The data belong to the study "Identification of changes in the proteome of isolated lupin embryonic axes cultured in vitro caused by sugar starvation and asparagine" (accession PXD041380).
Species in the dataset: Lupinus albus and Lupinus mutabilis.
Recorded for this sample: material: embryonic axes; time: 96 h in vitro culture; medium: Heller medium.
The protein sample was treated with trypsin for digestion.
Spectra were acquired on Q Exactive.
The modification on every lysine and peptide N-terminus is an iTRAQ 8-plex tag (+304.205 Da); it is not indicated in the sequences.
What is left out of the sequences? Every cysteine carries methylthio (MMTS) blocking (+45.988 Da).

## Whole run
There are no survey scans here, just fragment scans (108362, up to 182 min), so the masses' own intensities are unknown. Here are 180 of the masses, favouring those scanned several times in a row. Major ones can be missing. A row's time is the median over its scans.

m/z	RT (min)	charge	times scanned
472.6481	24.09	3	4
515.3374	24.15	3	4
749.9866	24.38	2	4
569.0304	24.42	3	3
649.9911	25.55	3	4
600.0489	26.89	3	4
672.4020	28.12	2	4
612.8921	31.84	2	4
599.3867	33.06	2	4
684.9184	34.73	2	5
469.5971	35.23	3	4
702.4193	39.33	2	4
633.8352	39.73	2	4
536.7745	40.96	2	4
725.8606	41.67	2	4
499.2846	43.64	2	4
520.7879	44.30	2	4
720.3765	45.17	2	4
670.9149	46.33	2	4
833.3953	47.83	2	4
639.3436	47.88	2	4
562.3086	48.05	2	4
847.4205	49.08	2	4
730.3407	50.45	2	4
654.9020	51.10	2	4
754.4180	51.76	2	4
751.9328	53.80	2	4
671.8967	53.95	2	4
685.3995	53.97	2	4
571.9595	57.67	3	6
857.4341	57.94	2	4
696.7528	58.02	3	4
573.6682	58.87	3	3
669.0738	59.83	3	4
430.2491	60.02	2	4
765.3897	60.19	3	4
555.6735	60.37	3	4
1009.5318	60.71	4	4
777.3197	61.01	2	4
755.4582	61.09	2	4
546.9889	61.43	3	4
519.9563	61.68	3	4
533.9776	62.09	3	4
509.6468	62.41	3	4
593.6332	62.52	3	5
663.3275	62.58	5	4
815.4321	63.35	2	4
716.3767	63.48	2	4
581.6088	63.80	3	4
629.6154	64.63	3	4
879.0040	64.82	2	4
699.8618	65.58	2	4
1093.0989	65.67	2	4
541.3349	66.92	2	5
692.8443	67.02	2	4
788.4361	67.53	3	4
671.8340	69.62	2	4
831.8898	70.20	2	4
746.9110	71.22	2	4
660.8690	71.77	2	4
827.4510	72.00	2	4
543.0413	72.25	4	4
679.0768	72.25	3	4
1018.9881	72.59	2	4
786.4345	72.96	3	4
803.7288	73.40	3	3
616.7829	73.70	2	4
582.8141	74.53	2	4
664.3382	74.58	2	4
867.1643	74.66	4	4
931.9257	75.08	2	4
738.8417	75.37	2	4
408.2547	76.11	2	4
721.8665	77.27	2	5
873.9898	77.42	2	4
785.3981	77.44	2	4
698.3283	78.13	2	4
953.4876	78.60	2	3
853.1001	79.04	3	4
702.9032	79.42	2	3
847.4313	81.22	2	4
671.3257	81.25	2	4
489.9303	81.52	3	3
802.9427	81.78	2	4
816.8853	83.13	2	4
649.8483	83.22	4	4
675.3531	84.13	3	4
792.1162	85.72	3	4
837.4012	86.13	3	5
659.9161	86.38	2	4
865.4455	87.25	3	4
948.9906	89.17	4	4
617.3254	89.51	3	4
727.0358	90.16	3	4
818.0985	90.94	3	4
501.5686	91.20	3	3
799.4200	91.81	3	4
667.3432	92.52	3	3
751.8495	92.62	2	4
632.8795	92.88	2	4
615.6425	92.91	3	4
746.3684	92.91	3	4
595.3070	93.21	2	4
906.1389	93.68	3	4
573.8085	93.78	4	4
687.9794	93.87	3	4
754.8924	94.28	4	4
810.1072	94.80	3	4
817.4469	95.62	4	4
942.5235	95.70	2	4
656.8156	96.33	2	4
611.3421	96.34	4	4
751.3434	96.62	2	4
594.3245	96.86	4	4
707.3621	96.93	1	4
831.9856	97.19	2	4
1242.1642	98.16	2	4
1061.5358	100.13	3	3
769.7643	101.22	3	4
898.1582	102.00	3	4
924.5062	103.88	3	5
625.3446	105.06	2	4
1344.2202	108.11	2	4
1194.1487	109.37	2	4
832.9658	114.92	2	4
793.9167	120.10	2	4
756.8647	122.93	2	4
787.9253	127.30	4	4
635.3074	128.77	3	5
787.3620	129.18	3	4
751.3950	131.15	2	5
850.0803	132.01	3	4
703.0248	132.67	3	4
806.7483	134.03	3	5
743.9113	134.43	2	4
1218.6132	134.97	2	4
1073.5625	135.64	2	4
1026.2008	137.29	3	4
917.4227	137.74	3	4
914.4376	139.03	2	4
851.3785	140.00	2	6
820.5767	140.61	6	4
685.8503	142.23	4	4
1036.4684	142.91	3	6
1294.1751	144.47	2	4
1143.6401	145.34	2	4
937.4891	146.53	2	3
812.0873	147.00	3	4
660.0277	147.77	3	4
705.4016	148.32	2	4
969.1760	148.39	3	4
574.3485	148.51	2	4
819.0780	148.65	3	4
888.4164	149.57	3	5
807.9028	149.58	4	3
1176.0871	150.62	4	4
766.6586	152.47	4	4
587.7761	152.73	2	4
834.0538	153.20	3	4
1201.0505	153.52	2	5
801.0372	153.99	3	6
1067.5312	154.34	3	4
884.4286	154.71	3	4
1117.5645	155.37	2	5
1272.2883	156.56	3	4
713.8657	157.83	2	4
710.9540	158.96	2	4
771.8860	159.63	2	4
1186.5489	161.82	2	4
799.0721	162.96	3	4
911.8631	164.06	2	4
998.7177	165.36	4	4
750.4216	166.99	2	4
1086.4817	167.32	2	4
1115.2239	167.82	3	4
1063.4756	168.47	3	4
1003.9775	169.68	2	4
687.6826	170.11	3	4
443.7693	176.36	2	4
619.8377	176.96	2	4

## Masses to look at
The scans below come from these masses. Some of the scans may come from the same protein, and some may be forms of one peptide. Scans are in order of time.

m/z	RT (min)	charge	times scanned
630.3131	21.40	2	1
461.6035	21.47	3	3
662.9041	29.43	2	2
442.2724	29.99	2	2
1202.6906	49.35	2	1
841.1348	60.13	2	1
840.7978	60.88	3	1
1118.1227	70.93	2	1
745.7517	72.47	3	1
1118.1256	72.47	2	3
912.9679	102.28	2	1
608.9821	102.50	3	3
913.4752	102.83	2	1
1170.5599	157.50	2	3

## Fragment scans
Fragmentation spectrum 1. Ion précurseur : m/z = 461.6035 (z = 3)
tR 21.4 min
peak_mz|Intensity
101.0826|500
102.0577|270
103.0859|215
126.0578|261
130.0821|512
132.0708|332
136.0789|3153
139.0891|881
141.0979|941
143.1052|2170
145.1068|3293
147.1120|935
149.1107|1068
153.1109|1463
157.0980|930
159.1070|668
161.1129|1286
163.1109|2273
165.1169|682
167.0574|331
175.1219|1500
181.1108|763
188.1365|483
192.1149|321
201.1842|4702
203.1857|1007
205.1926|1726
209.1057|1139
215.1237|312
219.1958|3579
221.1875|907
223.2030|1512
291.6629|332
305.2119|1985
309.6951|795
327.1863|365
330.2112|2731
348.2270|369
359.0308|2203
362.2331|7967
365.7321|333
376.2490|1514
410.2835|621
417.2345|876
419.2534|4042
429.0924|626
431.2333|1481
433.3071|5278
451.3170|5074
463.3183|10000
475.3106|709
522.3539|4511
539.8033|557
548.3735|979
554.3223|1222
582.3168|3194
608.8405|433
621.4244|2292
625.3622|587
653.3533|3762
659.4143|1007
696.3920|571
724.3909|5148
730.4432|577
Fragment matches:
305.2119,cleaved tag
330.2112,y3++
365.7321,y4++
419.2534,b1
431.2333,b5++
433.3071,y1-H2O
451.3170,y1
522.3539,y2
554.3223,a2
582.3168,b2
625.3622,a3
653.3533,b3
659.4143,y3
696.3920,a4
724.3909,b4
730.4432,y4
Rank 1: NYAAHAK
ID confidence: very strong, 99%
From: Fumarylacetoacetase-like C-terminal domain-containing protein (LLUT_LOCUS26456, A0AAV1XUA9, Lupinus luteus)

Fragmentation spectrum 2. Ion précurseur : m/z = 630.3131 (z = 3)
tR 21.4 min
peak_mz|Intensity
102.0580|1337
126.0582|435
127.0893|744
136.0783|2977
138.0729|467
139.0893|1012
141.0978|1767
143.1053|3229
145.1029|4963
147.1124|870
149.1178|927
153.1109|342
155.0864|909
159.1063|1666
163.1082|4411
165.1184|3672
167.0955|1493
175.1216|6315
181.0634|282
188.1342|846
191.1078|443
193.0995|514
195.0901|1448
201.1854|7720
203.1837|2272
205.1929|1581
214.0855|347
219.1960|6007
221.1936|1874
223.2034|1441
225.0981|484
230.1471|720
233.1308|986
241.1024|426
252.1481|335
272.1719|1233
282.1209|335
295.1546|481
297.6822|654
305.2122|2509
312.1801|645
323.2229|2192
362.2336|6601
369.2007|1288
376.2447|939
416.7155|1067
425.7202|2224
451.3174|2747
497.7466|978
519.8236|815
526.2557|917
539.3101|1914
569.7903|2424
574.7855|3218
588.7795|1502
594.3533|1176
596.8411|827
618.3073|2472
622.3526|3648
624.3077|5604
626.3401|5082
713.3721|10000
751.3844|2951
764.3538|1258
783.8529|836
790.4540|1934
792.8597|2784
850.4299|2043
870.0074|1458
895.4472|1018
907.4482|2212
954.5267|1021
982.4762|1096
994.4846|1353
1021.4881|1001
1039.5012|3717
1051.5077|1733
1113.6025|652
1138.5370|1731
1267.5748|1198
Fragment matches:
136.0783,imm(Y)
175.1216,y1
195.0901,int(GH)
225.0981,int(HS)
233.1308,y4-NH3++
282.1209,int(SGH)
295.1546,y2-NH3
305.2122,cleaved tag
312.1801,y2
362.2336,b1
369.2007,y3
416.7155,y8-H2O++
425.7202,y8++
497.7466,y10++
526.2557,y11++
539.3101,y5
588.7795,b9++
594.3533,a3
622.3526,b3
624.3077,prec-H2O+++
626.3401,y6
713.3721,y7
764.3538,y15++
850.4299,y8
895.4472,b6
907.4482,y9
982.4762,b7
994.4846,y10
1021.4881,b8-H2O
1039.5012,b8
1051.5077,y11
1138.5370,y12
1267.5748,y13
Rank 1: GPYESGSGHSSGLGHR
ID confidence: very strong, 99%
From: Hornerin (HRNR, Q86YZ3, Homo sapiens), a common contaminant

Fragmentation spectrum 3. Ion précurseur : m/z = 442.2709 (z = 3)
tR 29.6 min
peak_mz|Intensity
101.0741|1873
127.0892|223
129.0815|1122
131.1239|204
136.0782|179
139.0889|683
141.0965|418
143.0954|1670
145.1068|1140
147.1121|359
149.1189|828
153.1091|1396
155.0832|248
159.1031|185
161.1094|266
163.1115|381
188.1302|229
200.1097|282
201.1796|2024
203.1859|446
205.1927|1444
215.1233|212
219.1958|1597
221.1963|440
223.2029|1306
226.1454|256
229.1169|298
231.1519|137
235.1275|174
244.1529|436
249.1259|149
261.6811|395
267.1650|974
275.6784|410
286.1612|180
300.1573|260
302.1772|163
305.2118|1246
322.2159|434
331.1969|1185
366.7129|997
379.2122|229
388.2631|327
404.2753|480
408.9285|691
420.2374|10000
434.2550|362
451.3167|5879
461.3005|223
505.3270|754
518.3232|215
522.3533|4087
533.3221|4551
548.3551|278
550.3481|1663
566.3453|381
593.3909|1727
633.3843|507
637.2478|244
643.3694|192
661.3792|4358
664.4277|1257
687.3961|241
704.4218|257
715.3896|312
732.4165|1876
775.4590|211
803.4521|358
Fragment matches:
261.6811,y2++
305.2118,cleaved tag
420.2374,b1
451.3167,y1
505.3270,a2
522.3533,y2
533.3221,b2
593.3909,y3
633.3843,a3
643.3694,b3-H2O
661.3792,b3
664.4277,y4
704.4218,a4
715.3896,b4-NH3
732.4165,b4
775.4590,y5-NH3
803.4521,b5
Rank 1: DLQAAAK
ID confidence: very strong, 99%
From: Fumarylacetoacetase-like C-terminal domain-containing protein (LLUT_LOCUS26456, A0AAV1XUA9, Lupinus luteus)

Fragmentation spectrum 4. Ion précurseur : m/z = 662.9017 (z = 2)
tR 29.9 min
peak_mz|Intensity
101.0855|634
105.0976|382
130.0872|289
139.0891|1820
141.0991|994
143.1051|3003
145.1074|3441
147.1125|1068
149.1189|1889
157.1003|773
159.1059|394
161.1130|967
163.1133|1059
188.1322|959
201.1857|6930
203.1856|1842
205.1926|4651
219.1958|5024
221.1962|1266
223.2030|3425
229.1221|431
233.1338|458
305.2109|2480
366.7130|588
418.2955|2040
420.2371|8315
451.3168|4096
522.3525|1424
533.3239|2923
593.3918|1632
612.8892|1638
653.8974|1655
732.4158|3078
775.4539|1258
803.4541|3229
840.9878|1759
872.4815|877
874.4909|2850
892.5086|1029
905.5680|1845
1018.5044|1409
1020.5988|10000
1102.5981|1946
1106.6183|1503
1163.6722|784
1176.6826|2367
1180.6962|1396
Same neutral mass as scan 3, in a different charge state and at about the same time. The peaks in common include that scan's b1, b2, b4, b5, y1, y2 and y3.
Fragment matches:
305.2109,cleaved tag
420.2371,b1
451.3168,y1
522.3525,y2
533.3239,b2
593.3918,y3
653.8974,prec-H2O++
732.4158,b4
775.4539,y5-NH3
803.4541,b5
874.4909,b6
905.5680,y6
Rank 1: DLQAAAK
ID confidence: strong, 90%
From: Fumarylacetoacetase-like C-terminal domain-containing protein (LLUT_LOCUS26456, A0AAV1XUA9, Lupinus luteus)

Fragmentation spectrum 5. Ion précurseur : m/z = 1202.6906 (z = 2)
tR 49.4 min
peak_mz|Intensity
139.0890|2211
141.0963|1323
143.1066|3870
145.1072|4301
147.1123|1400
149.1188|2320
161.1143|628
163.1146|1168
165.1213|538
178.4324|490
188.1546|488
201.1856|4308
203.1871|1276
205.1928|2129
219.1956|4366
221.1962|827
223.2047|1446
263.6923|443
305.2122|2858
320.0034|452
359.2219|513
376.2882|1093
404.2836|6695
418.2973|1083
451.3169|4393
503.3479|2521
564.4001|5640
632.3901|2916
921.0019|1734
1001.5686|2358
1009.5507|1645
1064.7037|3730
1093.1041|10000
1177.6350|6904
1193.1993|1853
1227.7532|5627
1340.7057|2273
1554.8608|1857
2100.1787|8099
Fragment matches:
305.2122,cleaved tag
376.2882,a1
404.2836,b1
451.3169,y1
503.3479,b2
564.4001,y2
632.3901,b3
921.0019,b12++
1009.5507,y7
1064.7037,b4
1177.6350,y9
1227.7532,b5
1340.7057,y10
Rank 1: VVEKYPAGEGSDLK
ID confidence: very strong, 99%
From: a variant or close relative of Putative metalloenzyme, LuxS/M16 peptidase, peptidase M16C associated (Lalb_Chr16g0376231, A0A6A5MJZ8, Lupinus albus)

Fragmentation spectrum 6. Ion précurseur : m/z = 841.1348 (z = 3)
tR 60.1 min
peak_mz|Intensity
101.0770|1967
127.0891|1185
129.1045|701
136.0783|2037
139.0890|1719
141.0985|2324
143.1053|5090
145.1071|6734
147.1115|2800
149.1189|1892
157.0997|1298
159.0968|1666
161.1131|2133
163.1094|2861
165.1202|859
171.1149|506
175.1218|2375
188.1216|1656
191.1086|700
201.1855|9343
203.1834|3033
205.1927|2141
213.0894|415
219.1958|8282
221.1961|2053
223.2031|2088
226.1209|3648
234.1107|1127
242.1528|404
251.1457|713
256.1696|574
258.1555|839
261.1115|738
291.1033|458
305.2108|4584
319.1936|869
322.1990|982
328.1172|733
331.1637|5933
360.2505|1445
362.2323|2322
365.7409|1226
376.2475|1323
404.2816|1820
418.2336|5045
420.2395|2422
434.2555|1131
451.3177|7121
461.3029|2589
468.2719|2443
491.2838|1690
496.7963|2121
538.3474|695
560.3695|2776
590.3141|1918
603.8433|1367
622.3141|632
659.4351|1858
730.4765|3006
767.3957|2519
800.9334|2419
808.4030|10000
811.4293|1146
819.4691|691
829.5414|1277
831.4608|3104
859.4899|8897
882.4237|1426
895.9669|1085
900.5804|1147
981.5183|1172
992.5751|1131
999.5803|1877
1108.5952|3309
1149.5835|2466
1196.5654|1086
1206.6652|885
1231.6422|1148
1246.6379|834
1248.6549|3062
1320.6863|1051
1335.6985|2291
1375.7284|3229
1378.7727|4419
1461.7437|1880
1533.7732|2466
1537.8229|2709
Fragment matches:
175.1218,y1
305.2108,cleaved tag
362.2323,b1
461.3029,b2
496.7963,y6++
560.3695,b3
603.8433,y8++
659.4351,b4
730.4765,b5
767.3957,y11++
829.5414,b6
895.9669,y14++
900.5804,b7
992.5751,y6
1206.6652,y8
1533.7732,y11
Rank 1: GVVVAVASPDDVDAANKER selected as M+1
ID confidence: strong, 90%
From: Putative metalloenzyme, LuxS/M16 peptidase, peptidase M16C associated (Lalb_Chr16g0376231, A0A6A5MJZ8, Lupinus albus)

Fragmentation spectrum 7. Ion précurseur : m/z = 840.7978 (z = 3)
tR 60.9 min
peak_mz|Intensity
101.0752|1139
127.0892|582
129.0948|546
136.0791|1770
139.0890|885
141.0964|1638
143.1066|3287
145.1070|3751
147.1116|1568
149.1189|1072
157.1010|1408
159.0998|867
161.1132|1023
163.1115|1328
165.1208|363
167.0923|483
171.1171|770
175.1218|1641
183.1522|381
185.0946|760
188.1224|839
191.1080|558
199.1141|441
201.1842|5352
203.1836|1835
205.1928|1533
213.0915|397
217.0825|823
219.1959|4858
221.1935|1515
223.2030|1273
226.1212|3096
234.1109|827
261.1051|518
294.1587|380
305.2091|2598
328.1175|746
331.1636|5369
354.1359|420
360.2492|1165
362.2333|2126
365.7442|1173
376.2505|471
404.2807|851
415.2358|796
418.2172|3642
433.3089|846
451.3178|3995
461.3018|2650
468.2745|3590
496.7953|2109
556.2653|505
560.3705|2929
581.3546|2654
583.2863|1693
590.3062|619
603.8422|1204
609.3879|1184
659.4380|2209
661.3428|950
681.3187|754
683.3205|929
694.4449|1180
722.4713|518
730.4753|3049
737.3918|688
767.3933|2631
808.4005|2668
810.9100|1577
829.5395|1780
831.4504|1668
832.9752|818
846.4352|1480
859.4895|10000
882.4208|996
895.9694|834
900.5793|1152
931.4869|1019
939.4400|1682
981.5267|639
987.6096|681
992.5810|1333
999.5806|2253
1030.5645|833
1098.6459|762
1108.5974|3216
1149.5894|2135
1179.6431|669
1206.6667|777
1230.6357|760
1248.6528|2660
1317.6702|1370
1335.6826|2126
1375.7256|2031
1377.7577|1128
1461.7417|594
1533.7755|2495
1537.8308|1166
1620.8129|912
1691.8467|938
Fragment matches:
175.1218,y1
362.2333,b1
433.3089,a2
461.3018,b2
496.7953,y6++
560.3705,b3
603.8422,y8++
659.4380,b4
661.3428,y9++
730.4753,b5
767.3933,y11++
810.9100,y12++
829.5395,b6
846.4352,y13++
895.9694,y14++
900.5793,b7
931.4869,y15++
987.6096,b8
992.5810,y6
1030.5645,y17++
1206.6667,y8
1533.7755,y11
1620.8129,y12
1691.8467,y13
Rank 1: GVVVAVASPDDVDAANKER
ID confidence: very strong, 99%
From: Putative metalloenzyme, LuxS/M16 peptidase, peptidase M16C associated (Lalb_Chr16g0376231, A0A6A5MJZ8, Lupinus albus)

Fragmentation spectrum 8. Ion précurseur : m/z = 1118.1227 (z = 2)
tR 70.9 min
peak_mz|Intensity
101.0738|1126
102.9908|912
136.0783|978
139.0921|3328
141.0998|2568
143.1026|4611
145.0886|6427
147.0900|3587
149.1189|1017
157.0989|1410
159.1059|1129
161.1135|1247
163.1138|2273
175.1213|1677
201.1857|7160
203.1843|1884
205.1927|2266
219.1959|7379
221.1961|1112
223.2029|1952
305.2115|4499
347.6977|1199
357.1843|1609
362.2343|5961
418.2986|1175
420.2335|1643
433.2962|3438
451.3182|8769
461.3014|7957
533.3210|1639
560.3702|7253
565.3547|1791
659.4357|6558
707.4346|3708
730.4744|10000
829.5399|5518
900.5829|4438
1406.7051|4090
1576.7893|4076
Compared with scan 7, this peptide measures about 285.14 Da lighter. Shared peaks include that scan's b1, b2, b3, b4, b5, b6 and b7. Shifted by that mass: scan 7's y6 to 707.4346 (y4 here), y13 to 1406.7051 (y11 here).
Fragment matches:
305.2115,cleaved tag
362.2343,b1
451.3182,y1
461.3014,b2
560.3702,b3
565.3547,y2
659.4357,b4
707.4346,y4
730.4744,b5
829.5399,b6
900.5829,b7
1406.7051,y11
1576.7893,y13
Rank 1: GVVVAVASPDDVDAANK
ID confidence: very strong, 99%
From: Putative metalloenzyme, LuxS/M16 peptidase, peptidase M16C associated (Lalb_Chr16g0376231, A0A6A5MJZ8, Lupinus albus)

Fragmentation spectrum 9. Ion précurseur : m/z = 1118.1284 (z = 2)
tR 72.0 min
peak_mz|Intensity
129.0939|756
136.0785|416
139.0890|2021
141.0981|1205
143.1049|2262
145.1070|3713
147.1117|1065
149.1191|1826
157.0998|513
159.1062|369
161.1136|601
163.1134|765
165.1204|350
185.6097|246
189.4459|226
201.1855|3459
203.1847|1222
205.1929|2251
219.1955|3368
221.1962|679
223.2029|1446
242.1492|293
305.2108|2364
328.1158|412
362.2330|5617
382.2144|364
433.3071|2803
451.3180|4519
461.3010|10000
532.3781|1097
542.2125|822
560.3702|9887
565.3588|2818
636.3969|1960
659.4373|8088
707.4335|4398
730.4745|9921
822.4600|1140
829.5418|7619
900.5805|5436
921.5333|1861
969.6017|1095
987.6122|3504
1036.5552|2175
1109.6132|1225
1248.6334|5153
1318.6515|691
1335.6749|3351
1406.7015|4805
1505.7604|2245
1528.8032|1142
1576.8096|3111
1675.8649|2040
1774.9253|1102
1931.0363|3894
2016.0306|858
The same precursor as scan 8. Recurring here: scan 8's b5, b6, b7, y1, y2, y4, y11 and y13.
Fragment matches:
242.1492,int(AVA)
305.2108,cleaved tag
328.1158,int(PDD)
362.2330,b1
433.3071,a2
451.3180,y1
461.3010,b2
532.3781,a3
560.3702,b3
565.3588,y2
636.3969,y3
659.4373,b4
707.4335,y4
730.4745,b5
822.4600,y5
829.5418,b6
900.5805,b7
921.5333,y6
969.6017,b8-H2O
987.6122,b8
1036.5552,y7
1109.6132,prec-NH3++
1248.6334,y9
1335.6749,y10
1406.7015,y11
1505.7604,y12
1528.8032,b13
1576.8096,y13
1675.8649,y14
Rank 1: GVVVAVASPDDVDAANK
ID confidence: very strong, 99%
From: Putative metalloenzyme, LuxS/M16 peptidase, peptidase M16C associated (Lalb_Chr16g0376231, A0A6A5MJZ8, Lupinus albus)

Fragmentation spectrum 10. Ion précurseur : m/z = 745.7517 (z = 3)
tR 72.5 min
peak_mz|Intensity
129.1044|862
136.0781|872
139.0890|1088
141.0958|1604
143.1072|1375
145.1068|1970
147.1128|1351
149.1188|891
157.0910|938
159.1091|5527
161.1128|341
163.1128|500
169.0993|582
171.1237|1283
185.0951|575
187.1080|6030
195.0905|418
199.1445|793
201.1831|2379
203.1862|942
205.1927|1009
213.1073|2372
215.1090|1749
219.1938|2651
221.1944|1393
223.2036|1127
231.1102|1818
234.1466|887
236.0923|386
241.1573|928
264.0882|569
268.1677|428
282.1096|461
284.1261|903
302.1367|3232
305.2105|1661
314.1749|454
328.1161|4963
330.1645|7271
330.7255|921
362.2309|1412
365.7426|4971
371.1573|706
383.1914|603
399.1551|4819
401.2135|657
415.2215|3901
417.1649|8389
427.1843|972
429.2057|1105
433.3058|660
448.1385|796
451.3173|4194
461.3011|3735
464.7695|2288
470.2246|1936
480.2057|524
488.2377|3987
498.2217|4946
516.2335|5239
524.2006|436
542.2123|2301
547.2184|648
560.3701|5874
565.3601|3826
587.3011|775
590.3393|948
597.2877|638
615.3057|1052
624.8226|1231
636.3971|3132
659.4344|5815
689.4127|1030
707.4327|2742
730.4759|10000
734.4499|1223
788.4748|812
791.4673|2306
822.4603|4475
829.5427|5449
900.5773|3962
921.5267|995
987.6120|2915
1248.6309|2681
The same neutral mass as scan 8, at another charge, but 2 min later. Recurring here: scan 8's b3, b4, b5, b6, b7, y1, y2 and y4.
Fragment matches:
305.2105,cleaved tag
362.2309,b1
371.1573,int(ASPD)
427.1843,int(PDDV)
433.3058,a2
451.3173,y1
461.3011,b2
560.3701,b3
565.3601,y2
624.8226,y9++
636.3971,y3
659.4344,b4
707.4327,y4
730.4759,b5
822.4603,y5
829.5427,b6
900.5773,b7
921.5267,y6
987.6120,b8
1248.6309,y9
Rank 1: GVVVAVASPDDVDAANK
ID confidence: very strong, 99%
From: Putative metalloenzyme, LuxS/M16 peptidase, peptidase M16C associated (Lalb_Chr16g0376231, A0A6A5MJZ8, Lupinus albus)

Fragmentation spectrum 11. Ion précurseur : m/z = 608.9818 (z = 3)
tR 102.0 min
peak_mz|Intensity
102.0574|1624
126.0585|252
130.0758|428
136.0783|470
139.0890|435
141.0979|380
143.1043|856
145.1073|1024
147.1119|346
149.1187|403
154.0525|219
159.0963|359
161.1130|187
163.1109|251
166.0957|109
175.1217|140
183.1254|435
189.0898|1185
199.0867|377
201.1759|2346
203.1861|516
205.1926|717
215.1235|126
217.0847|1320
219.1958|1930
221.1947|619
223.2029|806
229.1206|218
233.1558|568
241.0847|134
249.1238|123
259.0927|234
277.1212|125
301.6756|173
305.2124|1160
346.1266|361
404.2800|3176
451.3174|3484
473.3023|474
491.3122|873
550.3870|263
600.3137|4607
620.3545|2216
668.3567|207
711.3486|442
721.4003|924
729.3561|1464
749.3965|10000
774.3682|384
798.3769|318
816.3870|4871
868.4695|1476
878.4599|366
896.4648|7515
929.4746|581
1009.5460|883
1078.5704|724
Fragment matches:
259.0927,int(EE)
305.2124,cleaved tag
346.1266,int(SEE)
404.2800,b1
451.3174,y1
473.3023,b2-H2O
491.3122,b2
600.3137,y2
620.3545,b3
711.3486,y3-H2O
721.4003,a4
729.3561,y3
749.3965,b4
798.3769,y4-H2O
816.3870,y4
868.4695,a5
878.4599,b5-H2O
896.4648,b5
929.4746,y5
1009.5460,b6
1078.5704,b7-H2O
Rank 1: VSEEFISECK
ID confidence: very strong, 99%
From: Putative metalloenzyme, LuxS/M16 peptidase, peptidase M16C associated (Lalb_Chr16g0376231, A0A6A5MJZ8, Lupinus albus)

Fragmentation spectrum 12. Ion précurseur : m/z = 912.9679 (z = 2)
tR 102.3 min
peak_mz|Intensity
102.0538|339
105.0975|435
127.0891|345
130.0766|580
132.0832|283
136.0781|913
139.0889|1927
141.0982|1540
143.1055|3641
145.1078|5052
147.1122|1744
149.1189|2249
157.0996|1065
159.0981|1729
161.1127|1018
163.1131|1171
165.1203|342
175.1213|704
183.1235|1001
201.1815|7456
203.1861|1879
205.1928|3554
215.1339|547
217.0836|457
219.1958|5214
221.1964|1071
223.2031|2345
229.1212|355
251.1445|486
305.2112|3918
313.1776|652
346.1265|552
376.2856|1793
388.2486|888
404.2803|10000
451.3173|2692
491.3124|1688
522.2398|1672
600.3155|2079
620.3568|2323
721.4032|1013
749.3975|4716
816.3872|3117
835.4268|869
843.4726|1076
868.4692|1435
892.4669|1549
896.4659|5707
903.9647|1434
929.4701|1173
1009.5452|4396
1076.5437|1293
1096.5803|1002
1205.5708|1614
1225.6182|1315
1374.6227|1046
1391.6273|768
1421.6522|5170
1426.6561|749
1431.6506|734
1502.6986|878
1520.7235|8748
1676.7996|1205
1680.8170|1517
Same neutral mass as scan 11, at another charge and at about the same time. The peaks in common include that scan's b3, b4, b5, b6, y1, y2, y4 and y5.
Fragment matches:
102.0538,imm(E)
217.0836,int(SE)
305.2112,cleaved tag
346.1265,int(SEE)
376.2856,a1
404.2803,b1
451.3173,y1
491.3124,b2
600.3155,y2
620.3568,b3
721.4032,a4
749.3975,b4
816.3872,y4
868.4692,a5
896.4659,b5
903.9647,prec-H2O++
929.4701,y5
1009.5452,b6
1076.5437,y6
1096.5803,b7
1205.5708,y7
1225.6182,b8
1374.6227,b9
1421.6522,y9
Rank 1: VSEEFISECK
ID confidence: very strong, 99%
From: Putative metalloenzyme, LuxS/M16 peptidase, peptidase M16C associated (Lalb_Chr16g0376231, A0A6A5MJZ8, Lupinus albus)

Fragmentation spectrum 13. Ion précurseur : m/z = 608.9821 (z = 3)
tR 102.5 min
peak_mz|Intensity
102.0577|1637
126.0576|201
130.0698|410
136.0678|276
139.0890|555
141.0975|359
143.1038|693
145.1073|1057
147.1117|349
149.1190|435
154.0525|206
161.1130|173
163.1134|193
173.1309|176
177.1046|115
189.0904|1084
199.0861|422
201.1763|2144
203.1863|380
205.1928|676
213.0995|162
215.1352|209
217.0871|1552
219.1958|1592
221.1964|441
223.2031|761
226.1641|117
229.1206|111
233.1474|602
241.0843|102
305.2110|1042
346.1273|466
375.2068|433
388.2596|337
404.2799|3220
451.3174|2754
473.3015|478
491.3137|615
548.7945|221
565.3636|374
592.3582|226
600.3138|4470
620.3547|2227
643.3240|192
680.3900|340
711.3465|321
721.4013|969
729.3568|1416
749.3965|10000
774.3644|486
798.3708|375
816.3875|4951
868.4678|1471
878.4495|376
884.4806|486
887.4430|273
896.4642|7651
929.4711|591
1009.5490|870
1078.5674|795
Same precursor as scan 11. Shared peaks include scan 11's b4, b5, b6, y1, y2, y3, y4 and y5.
Fragment matches:
226.1641,y1++
305.2110,cleaved tag
404.2799,b1
451.3174,y1
473.3015,b2-H2O
491.3137,b2
592.3582,a3
600.3138,y2
620.3547,b3
711.3465,y3-H2O
721.4013,a4
729.3568,y3
749.3965,b4
798.3708,y4-H2O
816.3875,y4
868.4678,a5
878.4495,b5-H2O
896.4642,b5
929.4711,y5
1009.5490,b6
1078.5674,b7-H2O
Rank 1: VSEEFISECK
ID confidence: very strong, 99%
From: Putative metalloenzyme, LuxS/M16 peptidase, peptidase M16C associated (Lalb_Chr16g0376231, A0A6A5MJZ8, Lupinus albus)

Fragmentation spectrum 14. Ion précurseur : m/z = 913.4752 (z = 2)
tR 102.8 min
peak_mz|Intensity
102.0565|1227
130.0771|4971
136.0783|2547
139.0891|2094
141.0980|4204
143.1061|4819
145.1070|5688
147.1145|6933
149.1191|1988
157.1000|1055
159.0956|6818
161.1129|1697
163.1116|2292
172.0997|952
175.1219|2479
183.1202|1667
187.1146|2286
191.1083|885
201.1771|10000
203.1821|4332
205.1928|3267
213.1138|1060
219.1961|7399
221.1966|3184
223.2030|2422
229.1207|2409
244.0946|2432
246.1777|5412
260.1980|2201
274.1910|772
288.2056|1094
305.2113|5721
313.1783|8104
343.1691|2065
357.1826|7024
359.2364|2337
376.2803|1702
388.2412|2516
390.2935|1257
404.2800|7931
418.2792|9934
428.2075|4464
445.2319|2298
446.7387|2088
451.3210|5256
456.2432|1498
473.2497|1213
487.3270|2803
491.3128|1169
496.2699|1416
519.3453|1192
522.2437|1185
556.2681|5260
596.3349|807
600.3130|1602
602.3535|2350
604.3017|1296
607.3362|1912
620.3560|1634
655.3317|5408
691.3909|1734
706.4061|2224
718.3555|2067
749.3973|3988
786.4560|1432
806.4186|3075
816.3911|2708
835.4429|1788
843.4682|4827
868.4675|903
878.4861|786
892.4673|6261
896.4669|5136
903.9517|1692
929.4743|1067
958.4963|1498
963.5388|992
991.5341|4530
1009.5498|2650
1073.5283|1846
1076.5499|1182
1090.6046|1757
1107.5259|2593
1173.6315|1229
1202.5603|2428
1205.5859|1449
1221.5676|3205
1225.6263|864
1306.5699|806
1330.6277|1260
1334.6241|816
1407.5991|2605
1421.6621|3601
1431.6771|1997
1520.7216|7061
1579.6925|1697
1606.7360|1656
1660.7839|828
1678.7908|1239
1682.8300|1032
Fragment matches:
102.0565,imm(E)
305.2113,cleaved tag
404.2800,b1
451.3210,y1
491.3128,b2
600.3130,y2
620.3560,b3
749.3973,b4
816.3911,y4
868.4675,a5
896.4669,b5
929.4743,y5
991.5341,b6-H2O
1009.5498,b6
1076.5499,y6
1205.5859,y7
1225.6263,b8
1334.6241,y8
1421.6621,y9
Rank 1: VSEEFISECK selected as M+1
ID confidence: very strong, 99%
From: Putative metalloenzyme, LuxS/M16 peptidase, peptidase M16C associated (Lalb_Chr16g0376231, A0A6A5MJZ8, Lupinus albus)

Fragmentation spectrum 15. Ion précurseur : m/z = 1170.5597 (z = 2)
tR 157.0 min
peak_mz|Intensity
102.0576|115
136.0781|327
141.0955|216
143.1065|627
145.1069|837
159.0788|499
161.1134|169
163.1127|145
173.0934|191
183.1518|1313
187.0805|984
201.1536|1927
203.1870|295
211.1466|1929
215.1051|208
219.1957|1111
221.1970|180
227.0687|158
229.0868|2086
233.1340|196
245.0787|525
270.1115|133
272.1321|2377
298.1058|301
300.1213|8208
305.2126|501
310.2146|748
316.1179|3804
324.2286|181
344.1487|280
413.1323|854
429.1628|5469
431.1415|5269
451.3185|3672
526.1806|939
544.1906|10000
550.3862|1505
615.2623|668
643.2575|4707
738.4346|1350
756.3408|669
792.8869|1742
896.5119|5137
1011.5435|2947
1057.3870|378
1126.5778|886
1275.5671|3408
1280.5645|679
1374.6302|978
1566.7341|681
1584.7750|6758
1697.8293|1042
Fragment matches: no ion series assigned
Rank 1: unidentified

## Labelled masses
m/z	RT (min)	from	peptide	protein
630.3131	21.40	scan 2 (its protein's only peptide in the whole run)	GPYESGSGHSSGLGHR	HRNR of Homo sapiens, a contaminant (rests on one peptide)
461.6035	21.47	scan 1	NYAAHAK	Fumarylacetoacetase-like C-terminal domain-containing protein (A0AAV1XUA9)
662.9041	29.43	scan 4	DLQAAAK	Fumarylacetoacetase-like C-terminal domain-containing protein (A0AAV1XUA9)
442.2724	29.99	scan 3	DLQAAAK	Fumarylacetoacetase-like C-terminal domain-containing protein (A0AAV1XUA9)
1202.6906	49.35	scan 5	VVEKYPAGEGSDLK	a variant or close relative of Putative metalloenzyme, LuxS/M16 peptidase, peptidase M16C associated (A0A6A5MJZ8)
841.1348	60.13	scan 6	GVVVAVASPDDVDAANKER selected as M+1	Putative metalloenzyme, LuxS/M16 peptidase, peptidase M16C associated (A0A6A5MJZ8)
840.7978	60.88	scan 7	GVVVAVASPDDVDAANKER	Putative metalloenzyme, LuxS/M16 peptidase, peptidase M16C associated (A0A6A5MJZ8)
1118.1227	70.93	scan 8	GVVVAVASPDDVDAANK	Putative metalloenzyme, LuxS/M16 peptidase, peptidase M16C associated (A0A6A5MJZ8)
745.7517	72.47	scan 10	GVVVAVASPDDVDAANK	Putative metalloenzyme, LuxS/M16 peptidase, peptidase M16C associated (A0A6A5MJZ8)
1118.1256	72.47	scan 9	GVVVAVASPDDVDAANK	Putative metalloenzyme, LuxS/M16 peptidase, peptidase M16C associated (A0A6A5MJZ8)
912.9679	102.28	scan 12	VSEEFISECK	Putative metalloenzyme, LuxS/M16 peptidase, peptidase M16C associated (A0A6A5MJZ8)
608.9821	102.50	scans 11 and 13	VSEEFISECK	Putative metalloenzyme, LuxS/M16 peptidase, peptidase M16C associated (A0A6A5MJZ8)
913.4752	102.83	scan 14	VSEEFISECK selected as M+1	Putative metalloenzyme, LuxS/M16 peptidase, peptidase M16C associated (A0A6A5MJZ8)
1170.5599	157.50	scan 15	no label	-

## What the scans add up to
- Scans 1, 3 and 4: 2 peptides of Fumarylacetoacetase-like C-terminal domain-containing protein (LLUT_LOCUS26456, A0AAV1XUA9, Lupinus luteus). These scans cover residues 22-28 and 103-109 of its 224 residues.
- Scans 5, 6, 7, 8, 9, 10, 11, 12, 13 and 14: 4 peptides of Putative metalloenzyme, LuxS/M16 peptidase, peptidase M16C associated (Lalb_Chr16g0376231, A0A6A5MJZ8, Lupinus albus) or of its close relatives.